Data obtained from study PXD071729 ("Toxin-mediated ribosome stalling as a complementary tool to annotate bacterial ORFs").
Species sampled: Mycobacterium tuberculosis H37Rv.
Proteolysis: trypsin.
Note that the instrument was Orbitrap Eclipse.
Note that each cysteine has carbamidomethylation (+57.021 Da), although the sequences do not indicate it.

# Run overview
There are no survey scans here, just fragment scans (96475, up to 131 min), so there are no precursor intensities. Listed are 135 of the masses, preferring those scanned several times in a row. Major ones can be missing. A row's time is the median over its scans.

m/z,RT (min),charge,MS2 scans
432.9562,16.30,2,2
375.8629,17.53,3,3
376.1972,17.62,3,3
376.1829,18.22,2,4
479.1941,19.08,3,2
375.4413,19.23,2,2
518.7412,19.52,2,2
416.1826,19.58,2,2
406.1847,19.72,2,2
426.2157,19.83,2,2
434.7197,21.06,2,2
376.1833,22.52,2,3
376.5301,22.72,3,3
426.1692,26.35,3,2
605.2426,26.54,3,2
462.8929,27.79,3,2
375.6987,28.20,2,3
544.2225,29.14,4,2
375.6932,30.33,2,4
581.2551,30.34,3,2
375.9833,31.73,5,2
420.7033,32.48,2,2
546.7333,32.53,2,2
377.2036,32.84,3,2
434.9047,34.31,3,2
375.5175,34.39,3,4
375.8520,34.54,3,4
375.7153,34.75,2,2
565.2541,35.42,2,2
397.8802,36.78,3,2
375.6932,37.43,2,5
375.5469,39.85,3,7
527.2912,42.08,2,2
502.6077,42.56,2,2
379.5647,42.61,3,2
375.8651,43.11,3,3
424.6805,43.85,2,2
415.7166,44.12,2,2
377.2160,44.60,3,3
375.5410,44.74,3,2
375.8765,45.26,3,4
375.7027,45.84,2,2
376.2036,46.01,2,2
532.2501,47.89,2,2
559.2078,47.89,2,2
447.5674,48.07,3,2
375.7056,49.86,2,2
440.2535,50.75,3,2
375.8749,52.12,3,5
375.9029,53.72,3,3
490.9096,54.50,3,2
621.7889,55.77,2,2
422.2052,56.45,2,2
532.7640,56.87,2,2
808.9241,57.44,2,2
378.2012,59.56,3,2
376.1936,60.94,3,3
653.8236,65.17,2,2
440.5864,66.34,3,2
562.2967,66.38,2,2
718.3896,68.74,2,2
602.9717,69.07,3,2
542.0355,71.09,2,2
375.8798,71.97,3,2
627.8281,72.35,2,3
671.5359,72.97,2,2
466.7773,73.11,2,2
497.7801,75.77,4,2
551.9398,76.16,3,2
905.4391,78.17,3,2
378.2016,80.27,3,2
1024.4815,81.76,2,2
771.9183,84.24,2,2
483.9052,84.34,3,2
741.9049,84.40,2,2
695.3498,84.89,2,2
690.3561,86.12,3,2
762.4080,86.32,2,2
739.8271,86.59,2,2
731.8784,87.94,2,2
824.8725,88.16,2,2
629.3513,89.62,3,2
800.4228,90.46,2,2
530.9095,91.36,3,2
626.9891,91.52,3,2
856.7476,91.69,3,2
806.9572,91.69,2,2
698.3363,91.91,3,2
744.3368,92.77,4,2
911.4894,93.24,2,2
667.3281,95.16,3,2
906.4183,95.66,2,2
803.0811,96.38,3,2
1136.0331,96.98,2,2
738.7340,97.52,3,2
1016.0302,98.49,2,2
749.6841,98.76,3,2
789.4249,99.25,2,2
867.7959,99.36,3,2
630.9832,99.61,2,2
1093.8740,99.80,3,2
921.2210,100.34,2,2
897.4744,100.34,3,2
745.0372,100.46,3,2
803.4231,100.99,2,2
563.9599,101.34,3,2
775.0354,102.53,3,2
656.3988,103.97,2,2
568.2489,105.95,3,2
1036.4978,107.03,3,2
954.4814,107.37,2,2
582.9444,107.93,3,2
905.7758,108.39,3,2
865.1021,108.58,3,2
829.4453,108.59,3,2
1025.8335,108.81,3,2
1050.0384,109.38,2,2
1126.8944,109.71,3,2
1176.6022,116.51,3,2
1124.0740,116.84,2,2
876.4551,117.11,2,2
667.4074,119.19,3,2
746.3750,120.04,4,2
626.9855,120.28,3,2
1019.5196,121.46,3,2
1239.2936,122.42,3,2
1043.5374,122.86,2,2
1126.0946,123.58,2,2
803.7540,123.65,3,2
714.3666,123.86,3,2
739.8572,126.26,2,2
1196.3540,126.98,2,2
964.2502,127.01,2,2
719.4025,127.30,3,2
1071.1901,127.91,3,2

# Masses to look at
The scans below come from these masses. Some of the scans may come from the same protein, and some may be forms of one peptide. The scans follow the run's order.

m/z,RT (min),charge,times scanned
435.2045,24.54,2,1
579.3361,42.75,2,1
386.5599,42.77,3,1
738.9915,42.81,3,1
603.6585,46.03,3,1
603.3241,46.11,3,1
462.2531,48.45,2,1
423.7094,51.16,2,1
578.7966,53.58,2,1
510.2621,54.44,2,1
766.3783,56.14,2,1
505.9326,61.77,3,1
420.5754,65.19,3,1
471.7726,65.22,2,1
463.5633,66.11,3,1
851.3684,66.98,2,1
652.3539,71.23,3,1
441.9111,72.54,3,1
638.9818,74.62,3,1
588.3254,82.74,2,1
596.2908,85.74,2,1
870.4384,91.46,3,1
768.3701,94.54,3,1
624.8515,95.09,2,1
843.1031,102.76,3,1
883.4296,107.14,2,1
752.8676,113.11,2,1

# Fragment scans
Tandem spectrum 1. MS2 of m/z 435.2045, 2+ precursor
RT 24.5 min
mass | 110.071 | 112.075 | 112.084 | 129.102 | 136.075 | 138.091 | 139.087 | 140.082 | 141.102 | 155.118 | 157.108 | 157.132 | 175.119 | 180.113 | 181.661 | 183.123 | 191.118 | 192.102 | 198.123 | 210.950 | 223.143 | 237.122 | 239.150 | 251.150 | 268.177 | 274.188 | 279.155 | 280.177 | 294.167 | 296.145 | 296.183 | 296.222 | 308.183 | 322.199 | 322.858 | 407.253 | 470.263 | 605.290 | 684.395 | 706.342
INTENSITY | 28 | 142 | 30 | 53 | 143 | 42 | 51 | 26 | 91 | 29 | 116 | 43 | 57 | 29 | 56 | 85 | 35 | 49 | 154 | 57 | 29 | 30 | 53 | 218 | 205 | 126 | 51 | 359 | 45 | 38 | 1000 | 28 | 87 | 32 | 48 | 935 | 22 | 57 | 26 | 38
Proposed peptides:
* YTDTDVR	probable, 90%
From: Probable DNA-3-methyladenine glycosylase I TagA (Tag I) (3-methyladenine-DNA glycosylase I, constitutive) (DNA-3-methyladenine glycosidase I) (tagA, O05311)
Peak assignments:
Y immonium: 136.075
y1-H2O: 157.108
y1: 175.119
a2: 237.122
y2: 274.188
y5: 605.290
y6: 706.342

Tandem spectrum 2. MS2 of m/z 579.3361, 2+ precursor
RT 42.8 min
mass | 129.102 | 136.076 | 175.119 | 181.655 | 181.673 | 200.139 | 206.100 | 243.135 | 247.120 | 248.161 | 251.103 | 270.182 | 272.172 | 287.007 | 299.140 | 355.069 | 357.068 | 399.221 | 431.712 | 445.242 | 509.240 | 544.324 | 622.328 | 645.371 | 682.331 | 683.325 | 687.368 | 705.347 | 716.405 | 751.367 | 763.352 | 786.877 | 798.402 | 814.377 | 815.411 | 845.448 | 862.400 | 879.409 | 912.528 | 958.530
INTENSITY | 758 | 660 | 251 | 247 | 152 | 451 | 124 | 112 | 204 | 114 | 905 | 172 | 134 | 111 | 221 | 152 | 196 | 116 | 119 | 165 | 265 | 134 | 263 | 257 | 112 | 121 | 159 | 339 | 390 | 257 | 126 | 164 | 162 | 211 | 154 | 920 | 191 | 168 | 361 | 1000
Proposed peptides:
* AKIEATIANAR	confident, 99%
From: Probable DNA-3-methyladenine glycosylase I TagA (Tag I) (3-methyladenine-DNA glycosylase I, constitutive) (DNA-3-methyladenine glycosidase I) (tagA, O05311)
Peak assignments:
y1: 175.119
b2: 200.139
y5: 544.324
y6: 645.371
y7: 716.405
y8: 845.448
b9: 912.528
y9: 958.530

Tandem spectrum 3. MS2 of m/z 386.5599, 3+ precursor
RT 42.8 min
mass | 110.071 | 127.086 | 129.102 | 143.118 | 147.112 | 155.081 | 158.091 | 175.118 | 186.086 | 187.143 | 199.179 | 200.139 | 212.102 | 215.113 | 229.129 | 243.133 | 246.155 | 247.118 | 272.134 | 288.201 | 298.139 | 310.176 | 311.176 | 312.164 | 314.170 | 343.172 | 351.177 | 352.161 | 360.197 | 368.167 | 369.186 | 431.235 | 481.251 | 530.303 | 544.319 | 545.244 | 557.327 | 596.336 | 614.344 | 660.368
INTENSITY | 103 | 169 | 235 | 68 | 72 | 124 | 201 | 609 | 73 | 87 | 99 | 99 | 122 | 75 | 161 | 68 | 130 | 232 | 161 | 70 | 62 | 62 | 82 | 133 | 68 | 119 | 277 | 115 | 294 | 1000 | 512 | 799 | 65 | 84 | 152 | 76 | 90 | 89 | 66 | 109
Same neutral mass as scan 2, in a different charge state and at about the same time. The peaks in common include scan 2's b2, y1 and y5.
Proposed peptides:
* AKIEATIANAR	confident, 99%
From: Probable DNA-3-methyladenine glycosylase I TagA (Tag I) (3-methyladenine-DNA glycosylase I, constitutive) (DNA-3-methyladenine glycosidase I) (tagA, O05311)
Peak assignments:
y1-NH3: 158.091
y1: 175.118
b2: 200.139
y2-NH3: 229.129
y2: 246.155
int IEA: 314.170
y3-NH3: 343.172
y3: 360.197
y4: 431.235
y5: 544.319
b6-H2O: 596.336
b6: 614.344

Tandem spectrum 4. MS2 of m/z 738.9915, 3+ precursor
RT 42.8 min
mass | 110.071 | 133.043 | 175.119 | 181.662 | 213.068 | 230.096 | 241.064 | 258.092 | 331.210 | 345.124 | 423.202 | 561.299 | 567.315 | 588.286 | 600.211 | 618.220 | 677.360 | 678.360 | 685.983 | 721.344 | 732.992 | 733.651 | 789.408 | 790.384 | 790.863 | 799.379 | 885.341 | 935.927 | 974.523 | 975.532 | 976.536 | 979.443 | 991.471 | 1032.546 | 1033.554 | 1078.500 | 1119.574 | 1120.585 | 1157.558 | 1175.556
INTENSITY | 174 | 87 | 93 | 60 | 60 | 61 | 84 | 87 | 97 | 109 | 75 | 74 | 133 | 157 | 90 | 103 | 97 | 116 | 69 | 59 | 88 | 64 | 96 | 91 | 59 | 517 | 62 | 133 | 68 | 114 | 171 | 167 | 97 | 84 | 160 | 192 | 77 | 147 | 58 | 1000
Proposed peptides:
* CPSGTDPSTHPSSDEVTEGVR	confident, 99%
From: Glycogen synthase (Rv3032, P9WMY9)
Peak assignments:
H immonium: 110.071
a1: 133.043
y1: 175.119
a2: 230.096
b2: 258.092
y3: 331.210
b3: 345.124
int PSTH: 423.202
y5: 561.299
y11²⁺: 588.286
b6-H2O: 600.211
b6: 618.220
precursor-H2O³⁺: 732.992
y7: 789.408
y15-NH3²⁺: 790.863
y15²⁺: 799.379
b9-H2O: 885.341
y18²⁺: 935.927
y19²⁺: 979.443
y9: 991.471
y10: 1078.500
y11: 1175.556

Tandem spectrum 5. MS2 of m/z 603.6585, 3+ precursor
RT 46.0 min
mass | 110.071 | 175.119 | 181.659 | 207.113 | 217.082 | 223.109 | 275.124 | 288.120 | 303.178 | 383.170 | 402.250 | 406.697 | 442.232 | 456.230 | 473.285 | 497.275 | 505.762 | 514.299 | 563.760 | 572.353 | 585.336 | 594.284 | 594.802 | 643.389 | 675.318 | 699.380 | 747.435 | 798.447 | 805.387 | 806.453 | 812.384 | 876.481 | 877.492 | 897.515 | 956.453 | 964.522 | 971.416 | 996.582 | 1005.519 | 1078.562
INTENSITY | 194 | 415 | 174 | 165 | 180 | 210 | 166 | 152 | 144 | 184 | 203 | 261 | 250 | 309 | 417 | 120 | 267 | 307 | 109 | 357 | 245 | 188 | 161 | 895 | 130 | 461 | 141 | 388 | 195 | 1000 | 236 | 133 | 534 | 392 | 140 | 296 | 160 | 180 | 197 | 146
Proposed peptides:
* TDAIHHHVVVNAPIER at M+1	confident, 99%
From: Activator of Hsp90 ATPase homologue 1/2-like C-terminal domain-containing protein (Rv2035, O53479)
Peak assignments:
H immonium: 110.071
y1: 175.119
b2: 217.082
b3: 288.120
b7²⁺: 406.697
b8²⁺: 456.230
y4-NH3: 497.275
b9²⁺: 505.762
y4: 514.299
y5: 585.336
b6: 675.318
y6: 699.380
y7: 798.447
b7: 812.384
y8: 897.515
y9: 996.582

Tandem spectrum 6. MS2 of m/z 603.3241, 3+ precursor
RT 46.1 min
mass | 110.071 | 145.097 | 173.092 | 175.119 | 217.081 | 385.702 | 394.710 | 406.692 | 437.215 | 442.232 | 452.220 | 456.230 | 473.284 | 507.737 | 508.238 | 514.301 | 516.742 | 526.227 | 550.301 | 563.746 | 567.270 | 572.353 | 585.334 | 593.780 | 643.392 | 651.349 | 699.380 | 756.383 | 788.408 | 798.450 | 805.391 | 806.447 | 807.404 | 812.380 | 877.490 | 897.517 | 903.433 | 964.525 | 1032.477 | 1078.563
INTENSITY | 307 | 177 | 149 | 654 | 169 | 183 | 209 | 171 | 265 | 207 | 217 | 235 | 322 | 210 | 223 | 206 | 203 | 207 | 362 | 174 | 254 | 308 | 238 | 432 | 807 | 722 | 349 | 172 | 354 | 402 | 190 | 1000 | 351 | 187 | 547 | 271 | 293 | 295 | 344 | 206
Proposed peptides:
* TDAIHHHVVVNAPIER	confident, 99%
From: Activator of Hsp90 ATPase homologue 1/2-like C-terminal domain-containing protein (Rv2035, O53479)
Peak assignments:
H immonium: 110.071
y1: 175.119
b2: 217.081
b7²⁺: 406.692
b8²⁺: 456.230
y4: 514.301
y5: 585.334
y6: 699.380
y7: 798.450
b7: 812.380
y8: 897.517
Likely also present: ATEDHTIFDR, 2+, precursor 602.78. Ions: b2 173.092, y3 437.215, y4 550.301, y5 651.349, y6 788.408, y7 903.433, y8 1032.477

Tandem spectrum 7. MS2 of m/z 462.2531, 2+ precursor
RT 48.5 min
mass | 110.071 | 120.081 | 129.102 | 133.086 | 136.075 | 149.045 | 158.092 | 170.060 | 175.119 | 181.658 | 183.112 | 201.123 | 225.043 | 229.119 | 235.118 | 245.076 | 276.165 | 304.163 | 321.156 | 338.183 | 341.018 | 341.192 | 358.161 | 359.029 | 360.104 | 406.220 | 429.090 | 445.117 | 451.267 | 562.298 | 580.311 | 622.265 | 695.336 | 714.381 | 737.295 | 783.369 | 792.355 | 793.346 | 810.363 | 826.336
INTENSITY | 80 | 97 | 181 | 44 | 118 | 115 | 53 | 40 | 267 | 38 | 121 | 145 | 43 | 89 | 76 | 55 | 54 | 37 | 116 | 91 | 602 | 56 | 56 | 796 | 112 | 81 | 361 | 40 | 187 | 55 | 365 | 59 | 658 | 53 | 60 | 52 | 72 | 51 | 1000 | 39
Proposed peptides:
* [Acetyl]-APVYLYR	possible, 55%
From: Possible para-nitrobenzyl esterase (Rv1105, O53453), if the peptide is right
Peak assignments:
Y immonium: 136.075
y1-NH3: 158.092
y1: 175.119
a2: 183.112
y2-NH3: 321.156
y2: 338.183
y3: 451.267

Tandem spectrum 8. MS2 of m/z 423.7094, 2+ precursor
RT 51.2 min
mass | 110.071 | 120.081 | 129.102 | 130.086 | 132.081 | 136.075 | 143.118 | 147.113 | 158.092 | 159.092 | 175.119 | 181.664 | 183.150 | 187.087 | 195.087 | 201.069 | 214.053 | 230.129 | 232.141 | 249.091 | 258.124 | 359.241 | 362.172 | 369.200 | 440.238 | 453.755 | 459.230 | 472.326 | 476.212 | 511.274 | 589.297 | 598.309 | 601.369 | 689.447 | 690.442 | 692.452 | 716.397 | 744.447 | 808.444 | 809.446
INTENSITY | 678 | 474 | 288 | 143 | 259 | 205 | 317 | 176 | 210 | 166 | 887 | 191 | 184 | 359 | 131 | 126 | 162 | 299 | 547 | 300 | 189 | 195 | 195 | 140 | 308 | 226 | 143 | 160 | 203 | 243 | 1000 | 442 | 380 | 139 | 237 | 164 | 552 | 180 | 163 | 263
Proposed peptides:
* AWLEDGR	probable, 95%
From: Probable glycerophosphodiester phosphodiesterase 1 (glpQ1, P9WMU3)
Peak assignments:
y1-NH3: 158.092
W immonium: 159.092
y1: 175.119
a2: 230.129
y2: 232.141
b2: 258.124
y4: 476.212
y5: 589.297
Likely also present: TM[Oxidation]IPPLSAAGHR, 3+, precursor 422.89. Ions: b2 249.091, b3 362.172, y3 369.200, y4 440.238, b4 459.230, y5 511.274, y6 598.309, y8 808.444

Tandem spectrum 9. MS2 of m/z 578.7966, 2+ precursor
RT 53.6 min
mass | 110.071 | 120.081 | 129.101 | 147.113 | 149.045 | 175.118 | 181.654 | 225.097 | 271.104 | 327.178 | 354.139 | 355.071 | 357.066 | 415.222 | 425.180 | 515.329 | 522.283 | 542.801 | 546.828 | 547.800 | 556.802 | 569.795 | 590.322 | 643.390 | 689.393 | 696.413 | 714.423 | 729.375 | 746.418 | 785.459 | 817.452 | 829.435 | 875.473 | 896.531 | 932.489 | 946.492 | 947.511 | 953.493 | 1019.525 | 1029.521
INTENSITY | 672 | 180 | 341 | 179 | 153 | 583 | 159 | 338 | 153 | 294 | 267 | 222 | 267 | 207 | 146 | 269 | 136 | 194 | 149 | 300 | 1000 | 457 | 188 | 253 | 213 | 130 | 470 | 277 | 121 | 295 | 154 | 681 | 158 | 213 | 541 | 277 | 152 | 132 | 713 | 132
Proposed peptides:
* HSGWVSGALSR	confident, 99%
From: Glycogen synthase (Rv3032, P9WMY9)
Peak assignments:
H immonium: 110.071
y1: 175.118
b2: 225.097
precursor-H2O²⁺: 569.795
y6: 590.322
y7: 689.393
y8: 875.473
y9: 932.489
y10: 1019.525

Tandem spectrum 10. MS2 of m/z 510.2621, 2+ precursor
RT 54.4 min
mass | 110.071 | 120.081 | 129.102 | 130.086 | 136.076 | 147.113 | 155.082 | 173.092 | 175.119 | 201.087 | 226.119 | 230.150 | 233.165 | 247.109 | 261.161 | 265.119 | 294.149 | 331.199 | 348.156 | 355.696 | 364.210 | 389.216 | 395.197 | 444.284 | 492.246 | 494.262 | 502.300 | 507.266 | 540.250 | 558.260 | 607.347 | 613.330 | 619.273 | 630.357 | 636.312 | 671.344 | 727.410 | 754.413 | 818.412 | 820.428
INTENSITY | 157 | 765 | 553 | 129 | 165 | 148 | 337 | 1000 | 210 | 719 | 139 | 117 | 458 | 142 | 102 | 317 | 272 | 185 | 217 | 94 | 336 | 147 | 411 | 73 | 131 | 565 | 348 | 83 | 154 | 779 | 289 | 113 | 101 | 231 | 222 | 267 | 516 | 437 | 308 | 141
Proposed peptides:
* EYPQLVDR	confident, 99%
From: Probable glycerophosphodiester phosphodiesterase 1 (glpQ1, P9WMU3)
Peak assignments:
Y immonium: 136.076
y1: 175.119
a2: 265.119
y6-NH3²⁺: 355.696
y6²⁺: 364.210
y3: 389.216
y4: 502.300
y5-NH3: 613.330
y5: 630.357
y6: 727.410
Likely also present: AEFIYTM[Oxidation]K, 2+, precursor 509.75. Ions: y1 147.113, b2 201.087, y2 294.149, b3 348.156, y3 395.197, y4 558.260, y5 671.344, y6 818.412

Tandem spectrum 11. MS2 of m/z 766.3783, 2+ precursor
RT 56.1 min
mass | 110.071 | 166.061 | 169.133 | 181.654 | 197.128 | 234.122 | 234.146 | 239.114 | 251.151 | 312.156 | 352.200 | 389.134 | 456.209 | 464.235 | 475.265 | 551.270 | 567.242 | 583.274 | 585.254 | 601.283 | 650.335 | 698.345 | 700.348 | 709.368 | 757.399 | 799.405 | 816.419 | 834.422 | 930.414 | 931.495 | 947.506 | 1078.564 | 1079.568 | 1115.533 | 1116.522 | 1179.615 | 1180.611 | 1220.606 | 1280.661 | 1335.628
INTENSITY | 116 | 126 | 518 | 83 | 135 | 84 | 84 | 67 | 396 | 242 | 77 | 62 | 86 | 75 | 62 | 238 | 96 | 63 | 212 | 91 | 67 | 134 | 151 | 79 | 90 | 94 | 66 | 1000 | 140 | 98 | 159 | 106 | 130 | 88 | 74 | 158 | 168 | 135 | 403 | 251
Proposed peptides:
* PVDGSEIPSVSTESK	confident, 99%
From: Probable DNA-3-methyladenine glycosylase I TagA (Tag I) (3-methyladenine-DNA glycosylase I, constitutive) (DNA-3-methyladenine glycosidase I) (tagA, O05311)
Peak assignments:
a2: 169.133
b2: 197.128
y2: 234.146
b3: 312.156
int DGSE: 389.134
b5: 456.209
y4: 464.235
y5: 551.270
b6-H2O: 567.242
b6: 585.254
int PSVSTE: 601.283
y6: 650.335
b7: 698.345
y8-H2O: 816.419
y8: 834.422
y9: 947.506
y12: 1220.606
y13: 1335.628

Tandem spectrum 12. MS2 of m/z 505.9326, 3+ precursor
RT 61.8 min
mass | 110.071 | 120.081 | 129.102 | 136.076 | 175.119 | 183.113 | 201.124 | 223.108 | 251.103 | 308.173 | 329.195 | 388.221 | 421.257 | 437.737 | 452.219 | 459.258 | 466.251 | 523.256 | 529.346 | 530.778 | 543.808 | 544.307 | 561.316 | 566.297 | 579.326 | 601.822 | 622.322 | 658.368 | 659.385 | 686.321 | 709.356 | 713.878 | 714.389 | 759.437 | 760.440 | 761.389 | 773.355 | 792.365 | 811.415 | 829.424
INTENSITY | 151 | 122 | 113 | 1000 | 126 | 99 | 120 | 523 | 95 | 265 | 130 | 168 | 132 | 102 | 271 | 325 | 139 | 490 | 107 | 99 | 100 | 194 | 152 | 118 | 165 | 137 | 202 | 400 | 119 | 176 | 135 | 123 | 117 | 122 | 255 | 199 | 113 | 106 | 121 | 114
Proposed peptides:
* EVGVAWIGTHHPGR	confident, 99%
From: Probable glycerophosphodiester phosphodiesterase 1 (glpQ1, P9WMU3)
Peak assignments:
H immonium: 110.071
y1: 175.119
a2: 201.124
y3: 329.195
y8²⁺: 437.737
y4: 466.251
y9²⁺: 530.778
y10²⁺: 566.297
y7: 761.389
Likely also present: GIHISAYSYASM[Oxidation]AK, 3+, precursor 505.58. Ions: b3 308.173, b4 421.257, y4 452.219, y5 523.256, b6 579.326, y6 686.321, y7 773.355, b8 829.424

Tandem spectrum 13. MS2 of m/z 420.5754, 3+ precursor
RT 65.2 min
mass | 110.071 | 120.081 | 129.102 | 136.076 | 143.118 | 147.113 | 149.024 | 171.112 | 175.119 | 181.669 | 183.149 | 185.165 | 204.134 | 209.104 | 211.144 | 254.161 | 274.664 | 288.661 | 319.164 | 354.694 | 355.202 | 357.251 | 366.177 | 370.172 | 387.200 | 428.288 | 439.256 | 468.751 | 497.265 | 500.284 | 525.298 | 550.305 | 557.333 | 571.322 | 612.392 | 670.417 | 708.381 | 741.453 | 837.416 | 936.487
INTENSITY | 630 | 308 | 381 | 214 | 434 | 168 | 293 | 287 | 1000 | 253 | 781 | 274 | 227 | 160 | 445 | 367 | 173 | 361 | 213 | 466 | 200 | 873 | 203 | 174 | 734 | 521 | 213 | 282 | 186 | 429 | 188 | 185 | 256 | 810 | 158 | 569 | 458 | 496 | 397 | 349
Proposed peptides:
* LPIVEHALPDR	confident, 99%
From: Glycogen synthase (Rv3032, P9WMY9)
Peak assignments:
H immonium: 110.071
y1: 175.119
a2: 183.149
int HA: 209.104
b2: 211.144
y6²⁺: 354.694
int VEH: 366.177
y3-NH3: 370.172
y3: 387.200
int PIVE: 439.256
y8²⁺: 468.751
y4: 500.284
y5: 571.322
y6: 708.381
y7: 837.416
y8: 936.487

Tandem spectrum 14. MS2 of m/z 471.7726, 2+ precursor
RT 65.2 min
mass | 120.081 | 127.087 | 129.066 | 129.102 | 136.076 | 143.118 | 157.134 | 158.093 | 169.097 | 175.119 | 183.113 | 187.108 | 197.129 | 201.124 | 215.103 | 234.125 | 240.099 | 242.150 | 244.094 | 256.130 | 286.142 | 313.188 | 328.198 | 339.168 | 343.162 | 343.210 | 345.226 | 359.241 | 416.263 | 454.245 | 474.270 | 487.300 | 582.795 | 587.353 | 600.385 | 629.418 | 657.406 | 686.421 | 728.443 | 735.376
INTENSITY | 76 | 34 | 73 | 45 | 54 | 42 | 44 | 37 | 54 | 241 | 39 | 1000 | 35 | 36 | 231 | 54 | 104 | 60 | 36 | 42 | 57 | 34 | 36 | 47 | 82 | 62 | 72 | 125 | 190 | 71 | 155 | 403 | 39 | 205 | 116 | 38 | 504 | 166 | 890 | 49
Proposed peptides:
* DVAGLAAAVR	confident, 99%
From: Glycogen synthase (Rv3032, P9WMY9)
Peak assignments:
int AG: 129.066
y1-NH3: 158.093
y1: 175.119
a2: 187.108
b2: 215.103
int AGL: 242.150
b3: 286.142
int AGLA: 313.188
y3-NH3: 328.198
b4: 343.162
y3: 345.226
y4: 416.263
y5: 487.300
y6: 600.385
y7: 657.406
y8: 728.443

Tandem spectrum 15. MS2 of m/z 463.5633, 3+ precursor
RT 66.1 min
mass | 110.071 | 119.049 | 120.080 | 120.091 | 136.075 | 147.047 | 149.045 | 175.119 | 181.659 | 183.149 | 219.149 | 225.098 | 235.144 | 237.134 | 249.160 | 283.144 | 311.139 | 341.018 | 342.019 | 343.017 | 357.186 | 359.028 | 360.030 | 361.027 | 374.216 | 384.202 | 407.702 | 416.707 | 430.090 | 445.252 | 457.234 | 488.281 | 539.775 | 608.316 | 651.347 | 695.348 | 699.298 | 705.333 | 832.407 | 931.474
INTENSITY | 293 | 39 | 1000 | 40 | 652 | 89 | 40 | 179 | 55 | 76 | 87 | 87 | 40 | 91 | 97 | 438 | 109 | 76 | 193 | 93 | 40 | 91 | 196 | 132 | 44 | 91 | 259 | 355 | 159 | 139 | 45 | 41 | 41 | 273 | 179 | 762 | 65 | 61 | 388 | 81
Proposed peptides:
* FYFVHSYAAQR	confident, 99%
From: Imidazole glycerol phosphate synthase subunit HisH (hisH, P9WMM1)
Peak assignments:
H immonium: 110.071
F immonium: 120.080
Y immonium: 136.075
y1: 175.119
int HS: 225.098
int VH: 237.134
a2: 283.144
b2: 311.139
y3-NH3: 357.186
y3: 374.216
int FVH: 384.202
y7-H2O²⁺: 407.702
y7²⁺: 416.707
y4: 445.252
y8-H2O²⁺: 457.234
y9²⁺: 539.775
y5: 608.316
y6: 695.348
y7: 832.407
y8: 931.474

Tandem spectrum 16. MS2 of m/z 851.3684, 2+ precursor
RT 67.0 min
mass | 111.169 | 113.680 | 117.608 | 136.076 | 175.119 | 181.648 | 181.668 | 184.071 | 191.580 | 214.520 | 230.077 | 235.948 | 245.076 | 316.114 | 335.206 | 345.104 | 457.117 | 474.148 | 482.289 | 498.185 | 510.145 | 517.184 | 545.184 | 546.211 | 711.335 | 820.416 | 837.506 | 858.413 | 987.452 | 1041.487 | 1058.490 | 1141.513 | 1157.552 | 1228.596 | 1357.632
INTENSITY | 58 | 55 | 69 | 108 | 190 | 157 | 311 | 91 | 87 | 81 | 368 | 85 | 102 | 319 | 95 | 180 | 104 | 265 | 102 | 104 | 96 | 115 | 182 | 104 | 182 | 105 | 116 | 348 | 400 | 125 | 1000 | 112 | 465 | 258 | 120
Proposed peptides:
* NDDEAVAEFNATYSR	confident, 99%
From: Probable phosphoglycerate mutase (Phosphoglyceromutase) (Phosphoglycerate phosphomutase) (Rv3837c, P96241)
Peak assignments:
Y immonium: 136.076
y1: 175.119
b2: 230.077
int DE: 245.076
int DEA: 316.114
b3: 345.104
b4-NH3: 457.117
b4: 474.148
b5: 545.184
y6: 711.335
y7: 858.413
y8: 987.452
y9: 1058.490
y10: 1157.552
y11: 1228.596
y12: 1357.632

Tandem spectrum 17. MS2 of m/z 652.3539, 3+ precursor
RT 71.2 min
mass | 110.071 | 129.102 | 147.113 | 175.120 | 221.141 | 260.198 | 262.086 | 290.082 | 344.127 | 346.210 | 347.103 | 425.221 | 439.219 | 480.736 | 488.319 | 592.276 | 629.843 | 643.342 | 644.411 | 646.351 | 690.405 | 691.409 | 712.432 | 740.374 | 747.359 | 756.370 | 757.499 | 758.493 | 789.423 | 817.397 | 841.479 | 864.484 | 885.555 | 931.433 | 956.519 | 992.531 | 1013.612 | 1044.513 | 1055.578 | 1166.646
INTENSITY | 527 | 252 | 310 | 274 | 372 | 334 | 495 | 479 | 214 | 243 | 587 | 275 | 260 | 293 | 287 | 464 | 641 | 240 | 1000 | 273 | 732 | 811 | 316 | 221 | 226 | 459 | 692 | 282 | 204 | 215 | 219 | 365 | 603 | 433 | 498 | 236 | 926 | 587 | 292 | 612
Proposed peptides:
* GASAARPEHTLAAYDLALK	probable, 90%
From: Probable glycerophosphodiester phosphodiesterase 1 (glpQ1, P9WMU3)
Peak assignments:
H immonium: 110.071
y1-H2O: 129.102
y1: 147.113
y2: 260.198
b9²⁺: 439.219
b10-H2O²⁺: 480.736
precursor-H2O³⁺: 646.351
b8: 740.374
b15-H2O²⁺: 747.359
b15²⁺: 756.370
y8: 864.484
Likely also present: CEGAQLGVLVTR, 2+, precursor 651.85. Ions: y1 175.120, b2 290.082, b3 347.103, y4 488.319, y6 644.411, y7 757.499, y8 885.555, y10 1013.612

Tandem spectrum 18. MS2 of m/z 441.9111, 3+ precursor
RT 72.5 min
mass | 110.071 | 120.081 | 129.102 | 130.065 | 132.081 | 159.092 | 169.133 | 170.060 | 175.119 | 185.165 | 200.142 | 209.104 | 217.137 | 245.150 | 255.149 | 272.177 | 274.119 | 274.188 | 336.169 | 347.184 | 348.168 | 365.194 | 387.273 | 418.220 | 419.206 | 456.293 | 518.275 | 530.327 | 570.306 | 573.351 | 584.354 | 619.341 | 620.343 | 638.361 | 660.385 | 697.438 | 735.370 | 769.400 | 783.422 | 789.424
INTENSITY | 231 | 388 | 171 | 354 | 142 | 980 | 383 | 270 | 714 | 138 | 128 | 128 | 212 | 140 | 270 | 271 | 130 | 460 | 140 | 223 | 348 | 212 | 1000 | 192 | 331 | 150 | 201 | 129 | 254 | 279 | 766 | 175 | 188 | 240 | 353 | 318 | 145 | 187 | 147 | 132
Proposed peptides:
* QVHAVESWLVR	confident, 99%
From: Glycogen synthase (Rv3032, P9WMY9)
Peak assignments:
H immonium: 110.071
W immonium: 159.092
y1: 175.119
a2: 200.142
int HA: 209.104
int SW: 274.119
y2: 274.188
b3-H2O: 347.184
b3-NH3: 348.168
b3: 365.194
y3: 387.273
b4-H2O: 418.220
b4-NH3: 419.206
b5-NH3: 518.275
y4: 573.351
y5: 660.385
y6: 789.424

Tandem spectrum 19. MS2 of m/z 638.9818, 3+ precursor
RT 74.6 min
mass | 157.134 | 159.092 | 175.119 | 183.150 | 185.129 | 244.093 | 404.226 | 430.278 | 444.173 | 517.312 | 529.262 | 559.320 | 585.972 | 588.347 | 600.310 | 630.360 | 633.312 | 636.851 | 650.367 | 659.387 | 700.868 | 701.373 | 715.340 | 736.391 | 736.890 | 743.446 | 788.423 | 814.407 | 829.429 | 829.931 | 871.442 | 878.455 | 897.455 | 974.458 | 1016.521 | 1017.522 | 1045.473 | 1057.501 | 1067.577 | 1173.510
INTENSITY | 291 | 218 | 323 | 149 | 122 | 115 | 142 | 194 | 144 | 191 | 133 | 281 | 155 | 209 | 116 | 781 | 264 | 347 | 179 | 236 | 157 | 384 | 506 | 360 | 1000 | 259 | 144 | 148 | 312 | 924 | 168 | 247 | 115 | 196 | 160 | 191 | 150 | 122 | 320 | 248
Proposed peptides:
* CPWAEVRPGPDAQLYR	probable, 90%
From: Probable DNA-3-methyladenine glycosylase I TagA (Tag I) (3-methyladenine-DNA glycosylase I, constitutive) (DNA-3-methyladenine glycosidase I) (tagA, O05311)
Peak assignments:
W immonium: 159.092
y1: 175.119
b3: 444.173
precursor-NH3³⁺: 633.312
y5: 650.367
y12²⁺: 700.868
y13²⁺: 736.391
y14²⁺: 829.429
y9: 1016.521
y9 M+1: 1017.522
Likely also present: RTEAAADVGADAEAAIAASR, 3+, precursor 639.32. Ions: y4 404.226, y5 517.312, y6 588.347, b6 600.310, y7 659.387, b7 715.340, b8 814.407, b11 1057.501

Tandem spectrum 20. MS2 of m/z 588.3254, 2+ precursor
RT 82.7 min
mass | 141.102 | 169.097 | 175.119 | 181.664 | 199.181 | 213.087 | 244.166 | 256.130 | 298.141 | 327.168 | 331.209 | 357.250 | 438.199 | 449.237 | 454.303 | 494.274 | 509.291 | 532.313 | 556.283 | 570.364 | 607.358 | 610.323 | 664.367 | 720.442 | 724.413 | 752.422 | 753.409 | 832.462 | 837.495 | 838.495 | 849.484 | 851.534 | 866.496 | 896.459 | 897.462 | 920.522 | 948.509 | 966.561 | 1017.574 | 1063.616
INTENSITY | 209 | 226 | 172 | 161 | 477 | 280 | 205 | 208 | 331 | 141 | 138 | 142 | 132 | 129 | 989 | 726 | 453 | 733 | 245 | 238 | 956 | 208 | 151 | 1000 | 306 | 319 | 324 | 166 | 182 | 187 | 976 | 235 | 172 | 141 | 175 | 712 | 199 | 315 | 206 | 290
Proposed peptides:
* TGPAELLYVGR	confident, 99%
From: Glycogen synthase (Rv3032, P9WMY9)
Peak assignments:
int PA-CO: 141.102
int PA: 169.097
y1: 175.119
b3: 256.130
int PAE: 298.141
b4: 327.168
y3: 331.209
b5-H2O: 438.199
y4: 494.274
y9²⁺: 509.291
y5: 607.358
b7-H2O: 664.367
y6: 720.442
y7-NH3: 832.462
y7: 849.484
y8: 920.522
y9: 1017.574
Likely also present: IPDVNALPPIK, 2+, precursor 588.85. Ions: y3 357.250, y4 454.303, b6 610.323, y8 851.534, y9 966.561, y10 1063.616

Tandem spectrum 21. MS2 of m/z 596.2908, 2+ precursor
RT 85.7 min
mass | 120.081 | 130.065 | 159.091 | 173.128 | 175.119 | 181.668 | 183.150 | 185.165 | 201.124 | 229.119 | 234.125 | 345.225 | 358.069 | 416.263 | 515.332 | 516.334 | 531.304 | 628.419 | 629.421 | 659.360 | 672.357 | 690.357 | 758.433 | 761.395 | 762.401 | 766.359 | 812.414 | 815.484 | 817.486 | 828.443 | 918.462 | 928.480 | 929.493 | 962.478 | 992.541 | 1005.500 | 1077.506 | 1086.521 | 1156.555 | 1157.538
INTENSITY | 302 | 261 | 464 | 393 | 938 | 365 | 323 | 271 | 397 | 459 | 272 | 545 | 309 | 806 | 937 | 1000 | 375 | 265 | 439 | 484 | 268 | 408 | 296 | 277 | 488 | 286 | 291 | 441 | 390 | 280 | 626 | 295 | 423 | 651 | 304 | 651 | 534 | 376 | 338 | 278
Proposed peptides:
* WSCVQWGLR	confident, 99%
From: Probable phosphoglycerate mutase (Phosphoglyceromutase) (Phosphoglycerate phosphomutase) (Rv3837c, P96241)
Peak assignments:
W immonium: 159.091
y1: 175.119
y3: 345.225
y4: 531.304
y5: 659.360
y6: 758.433
y7: 918.462
y8: 1005.500

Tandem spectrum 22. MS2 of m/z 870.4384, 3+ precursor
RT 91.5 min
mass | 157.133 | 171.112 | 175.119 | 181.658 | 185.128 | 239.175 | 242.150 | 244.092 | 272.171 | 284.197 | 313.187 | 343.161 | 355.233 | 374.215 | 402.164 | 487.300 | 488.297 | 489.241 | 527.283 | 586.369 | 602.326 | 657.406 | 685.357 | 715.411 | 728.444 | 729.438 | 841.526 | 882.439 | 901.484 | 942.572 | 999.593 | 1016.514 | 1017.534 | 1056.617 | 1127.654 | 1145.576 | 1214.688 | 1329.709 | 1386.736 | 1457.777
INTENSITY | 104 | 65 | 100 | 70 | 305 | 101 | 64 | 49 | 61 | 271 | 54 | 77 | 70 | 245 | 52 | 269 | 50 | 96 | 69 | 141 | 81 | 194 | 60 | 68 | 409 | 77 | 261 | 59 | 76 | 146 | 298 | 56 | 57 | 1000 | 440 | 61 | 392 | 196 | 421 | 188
Proposed peptides:
* THPGTTLTIAGEGTQQDWLIDQAR	probable, 90%
From: Glycogen synthase (Rv3032, P9WMY9)
Peak assignments:
y1: 175.119
y3: 374.215
y4: 489.241
y5: 602.326
y6: 715.411
y7: 901.484
y8: 1016.514
Likely also present: IAVAGDSAGGTIAAVIAQR, 2+, precursor 870.98. Ions: b2 185.128, b3 284.197, b4 355.233, y4 487.300, b6 527.283, y5 586.369, y6 657.406, y7 728.444, y8 841.526, y9 942.572, y10 999.593, y11 1056.617, y12 1127.654, y13 1214.688, y14 1329.709, y15 1386.736, y16 1457.777

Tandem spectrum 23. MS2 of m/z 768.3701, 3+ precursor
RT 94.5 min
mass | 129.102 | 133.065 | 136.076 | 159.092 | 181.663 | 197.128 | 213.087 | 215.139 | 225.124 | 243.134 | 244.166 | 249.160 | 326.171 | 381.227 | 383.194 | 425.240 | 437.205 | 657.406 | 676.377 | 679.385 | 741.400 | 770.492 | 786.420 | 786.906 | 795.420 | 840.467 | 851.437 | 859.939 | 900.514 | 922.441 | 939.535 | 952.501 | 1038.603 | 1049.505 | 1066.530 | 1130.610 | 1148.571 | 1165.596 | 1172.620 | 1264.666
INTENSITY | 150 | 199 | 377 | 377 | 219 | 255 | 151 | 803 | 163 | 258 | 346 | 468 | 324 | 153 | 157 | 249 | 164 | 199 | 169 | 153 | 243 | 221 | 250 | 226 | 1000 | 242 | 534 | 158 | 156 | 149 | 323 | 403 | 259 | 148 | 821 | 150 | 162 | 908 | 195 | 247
Proposed peptides:
* YLDDGDWDGDIVVVSHSAAIR	possible, 60%
From: Probable phosphoglycerate mutase (Phosphoglyceromutase) (Phosphoglycerate phosphomutase) (Rv3837c, P96241), if the peptide is right
Peak assignments:
Y immonium: 136.076
W immonium: 159.092
a2: 249.160
y7: 741.400
y8: 840.467
y9: 939.535
y10: 1038.603

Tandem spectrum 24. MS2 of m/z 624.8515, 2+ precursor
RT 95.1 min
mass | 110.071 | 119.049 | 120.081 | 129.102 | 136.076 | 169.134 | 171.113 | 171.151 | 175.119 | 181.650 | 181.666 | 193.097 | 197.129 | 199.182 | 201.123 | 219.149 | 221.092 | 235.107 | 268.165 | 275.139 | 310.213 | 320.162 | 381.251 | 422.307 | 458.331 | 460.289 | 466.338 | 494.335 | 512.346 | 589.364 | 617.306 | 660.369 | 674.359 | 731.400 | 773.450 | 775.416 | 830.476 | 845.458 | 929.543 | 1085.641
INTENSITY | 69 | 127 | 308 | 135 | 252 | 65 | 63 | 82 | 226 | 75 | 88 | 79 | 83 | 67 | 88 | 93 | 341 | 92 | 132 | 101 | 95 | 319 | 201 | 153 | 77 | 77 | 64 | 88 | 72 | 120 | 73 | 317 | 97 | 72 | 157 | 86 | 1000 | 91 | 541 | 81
Proposed peptides:
* YGVVGLAETLAR	confident, 99%
From: Probable short-chain type dehydrogenase/reductase (Rv0851c, O53863)
Peak assignments:
Y immonium: 136.076
int GL: 171.113
y1: 175.119
a2: 193.097
b2: 221.092
b3: 320.162
y4: 460.289
b7: 660.369
y7: 773.450
y8: 830.476
y9: 929.543
y11: 1085.641

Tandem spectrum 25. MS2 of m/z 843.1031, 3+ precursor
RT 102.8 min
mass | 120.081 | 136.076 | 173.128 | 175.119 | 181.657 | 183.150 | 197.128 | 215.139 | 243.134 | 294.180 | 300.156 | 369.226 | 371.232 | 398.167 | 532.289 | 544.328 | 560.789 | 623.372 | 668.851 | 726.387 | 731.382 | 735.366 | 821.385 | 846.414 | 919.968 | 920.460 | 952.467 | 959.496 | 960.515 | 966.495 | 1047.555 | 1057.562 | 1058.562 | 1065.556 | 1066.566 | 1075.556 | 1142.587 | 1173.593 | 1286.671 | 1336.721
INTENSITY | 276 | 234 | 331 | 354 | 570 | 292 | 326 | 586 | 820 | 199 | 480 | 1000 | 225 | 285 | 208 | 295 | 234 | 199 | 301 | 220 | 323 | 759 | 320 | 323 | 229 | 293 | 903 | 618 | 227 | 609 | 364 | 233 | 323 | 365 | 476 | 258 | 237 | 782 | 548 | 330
Proposed peptides:
* LEAPVIPHM[Oxidation]GWNVVDSAAGSALFK at M+2	likely, 75%
* LEAPVIPHMGW[Oxidation]NVVDSAAGSALFK at M+2	unlikely, 10%
The fragments leave the site open.
From: Imidazole glycerol phosphate synthase subunit HisH (hisH, P9WMM1)
Peak assignments (first sequence):
F immonium: 120.081
a2: 215.139
b2: 243.134
y2: 294.180
b6: 623.372
b18²⁺: 952.467
y10: 966.495
y11-H2O: 1047.555
y11: 1065.556
y11 M+1: 1066.566

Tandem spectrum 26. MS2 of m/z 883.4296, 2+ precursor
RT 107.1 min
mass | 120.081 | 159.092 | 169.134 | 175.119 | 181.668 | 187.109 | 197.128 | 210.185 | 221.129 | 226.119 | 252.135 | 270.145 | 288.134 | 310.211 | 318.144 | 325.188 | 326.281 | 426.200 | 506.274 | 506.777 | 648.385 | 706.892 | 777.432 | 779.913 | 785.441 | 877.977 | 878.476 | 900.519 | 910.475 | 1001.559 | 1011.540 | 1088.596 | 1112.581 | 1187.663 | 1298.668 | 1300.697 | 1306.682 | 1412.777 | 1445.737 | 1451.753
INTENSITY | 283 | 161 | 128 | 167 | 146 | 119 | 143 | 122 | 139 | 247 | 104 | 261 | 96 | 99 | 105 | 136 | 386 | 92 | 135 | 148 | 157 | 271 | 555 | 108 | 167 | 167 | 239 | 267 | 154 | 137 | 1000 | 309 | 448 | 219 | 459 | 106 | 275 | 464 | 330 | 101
Proposed peptides:
* WEGSPDALLTWATYR	possible, 50%
From: Imidazole glycerol phosphate synthase subunit HisH (hisH, P9WMM1), if the peptide is right
Peak assignments:
W immonium: 159.092
y1: 175.119
a2: 288.134
y7: 910.475
y11: 1306.682
Likely also present: VSTFSAADNPVIFWTPEHGAFVVR, 3+, precursor 883.12. Ions: b2 187.109, y6 648.385, y7 785.441, y9 1011.540, y10 1112.581, y11 1298.668, y12 1445.737

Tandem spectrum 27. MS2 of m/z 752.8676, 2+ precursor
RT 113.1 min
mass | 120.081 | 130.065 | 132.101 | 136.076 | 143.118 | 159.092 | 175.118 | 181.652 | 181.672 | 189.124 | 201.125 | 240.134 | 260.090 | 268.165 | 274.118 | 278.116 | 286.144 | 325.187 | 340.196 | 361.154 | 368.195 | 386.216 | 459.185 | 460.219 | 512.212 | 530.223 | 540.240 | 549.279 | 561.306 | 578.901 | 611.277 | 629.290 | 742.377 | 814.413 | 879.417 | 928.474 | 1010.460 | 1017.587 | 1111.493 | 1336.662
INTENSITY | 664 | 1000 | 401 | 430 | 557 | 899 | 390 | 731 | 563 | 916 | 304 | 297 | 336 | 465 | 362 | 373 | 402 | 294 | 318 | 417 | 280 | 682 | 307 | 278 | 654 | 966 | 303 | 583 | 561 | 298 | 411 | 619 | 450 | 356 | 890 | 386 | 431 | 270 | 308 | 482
Proposed peptides:
* SGDAGAAVLSSWVDGL	probable, 90%
From: Imidazole glycerol phosphate synthase subunit HisH (hisH, P9WMM1)
Peak assignments:
y1: 132.101
W immonium: 159.092
y2: 189.124
b3: 260.090
y3-H2O: 286.144
int SSW: 361.154
b6: 459.185
int SSWV: 460.219
b7-H2O: 512.212
b7: 530.223
b8-H2O: 611.277
b8: 629.290
b9: 742.377
Likely also present: YNPAVIAQAFATMGCLYPNR, 3+, precursor 753.04. Ions: y1 175.118, b2 278.116, y3 386.216, y4 549.279, y7 879.417, y8 1010.460

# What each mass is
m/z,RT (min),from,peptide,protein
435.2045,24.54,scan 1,YTDTDVR,tagA
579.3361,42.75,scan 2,AKIEATIANAR,tagA
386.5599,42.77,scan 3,AKIEATIANAR,tagA
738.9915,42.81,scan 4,CPSGTDPSTHPSSDEVTEGVR,Rv3032
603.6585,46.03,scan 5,TDAIHHHVVVNAPIER at M+1,Activator of Hsp90 ATPase homologue 1/2-like C-terminal domain-containing protein (O53479)
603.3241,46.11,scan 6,TDAIHHHVVVNAPIER,Activator of Hsp90 ATPase homologue 1/2-like C-terminal domain-containing protein (O53479)
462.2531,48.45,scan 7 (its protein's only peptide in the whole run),[Acetyl]-APVYLYR (uncertain),"Possible para-nitrobenzyl esterase (O53453), if the peptide is right (rests on one peptide)"
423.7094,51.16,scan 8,AWLEDGR,glpQ1
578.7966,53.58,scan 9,HSGWVSGALSR,Rv3032
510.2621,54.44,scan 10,EYPQLVDR,glpQ1
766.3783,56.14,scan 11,PVDGSEIPSVSTESK,tagA
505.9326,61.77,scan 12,EVGVAWIGTHHPGR,glpQ1
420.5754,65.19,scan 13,LPIVEHALPDR,Rv3032
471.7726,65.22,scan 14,DVAGLAAAVR,Rv3032
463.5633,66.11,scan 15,FYFVHSYAAQR,hisH
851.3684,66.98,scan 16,NDDEAVAEFNATYSR,Probable phosphoglycerate mutase (Phosphoglyceromutase) (Phosphoglycerate phosphomutase) (P96241)
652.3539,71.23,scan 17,GASAARPEHTLAAYDLALK,glpQ1
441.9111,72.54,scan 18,QVHAVESWLVR,Rv3032
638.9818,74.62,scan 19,CPWAEVRPGPDAQLYR,tagA
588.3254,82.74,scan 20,TGPAELLYVGR,Rv3032
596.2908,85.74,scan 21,WSCVQWGLR,Probable phosphoglycerate mutase (Phosphoglyceromutase) (Phosphoglycerate phosphomutase) (P96241)
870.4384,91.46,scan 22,THPGTTLTIAGEGTQQDWLIDQAR,Rv3032
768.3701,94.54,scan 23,YLDDGDWDGDIVVVSHSAAIR (uncertain),"Probable phosphoglycerate mutase (Phosphoglyceromutase) (Phosphoglycerate phosphomutase) (P96241), if the peptide is right"
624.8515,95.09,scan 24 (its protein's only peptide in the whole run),YGVVGLAETLAR,Probable short-chain type dehydrogenase/reductase (O53863) (rests on one peptide)
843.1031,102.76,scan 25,LEAPVIPHM[Oxidation]GWNVVDSAAGSALFK at M+2 (site uncertain),hisH
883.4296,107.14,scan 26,WEGSPDALLTWATYR (only a guess),"hisH, if the peptide is right"
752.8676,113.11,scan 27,SGDAGAAVLSSWVDGL,hisH

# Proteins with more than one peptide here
- Scans 1, 2, 3, 11 and 19: 4 peptides of Probable DNA-3-methyladenine glycosylase I TagA (Tag I) (3-methyladenine-DNA glycosylase I, constitutive) (DNA-3-methyladenine glycosidase I) (tagA, O05311). These scans cover residues 9-24, 81-87, 100-110 and 136-150 of its 204 residues.
- Scans 4, 9, 13, 14, 18, 20 and 22: 7 peptides of Glycogen synthase (Rv3032, P9WMY9). These scans cover residues 42-62, 145-166, 214-224, 244-267, 344-353 and 404-414 of its 414 residues.
- Scans 8, 10, 12 and 17: 4 peptides of Probable glycerophosphodiester phosphodiesterase 1 (glpQ1, P9WMU3). These scans cover residues 19-37, 215-222, 246-259 and 262-268 of its 274 residues.
- Scans 15, 25 and 27: 3 peptides of Imidazole glycerol phosphate synthase subunit HisH (hisH, P9WMM1). These scans cover residues 113-136, 144-154 and 191-206 of its 206 residues. Scan 26 may belong here too.
- Scans 16 and 21: 2 peptides of Probable phosphoglycerate mutase (Phosphoglyceromutase) (Phosphoglycerate phosphomutase) (Rv3837c, P96241). These scans cover residues 93-107 and 196-204 of its 232 residues. Scan 23 may belong here too.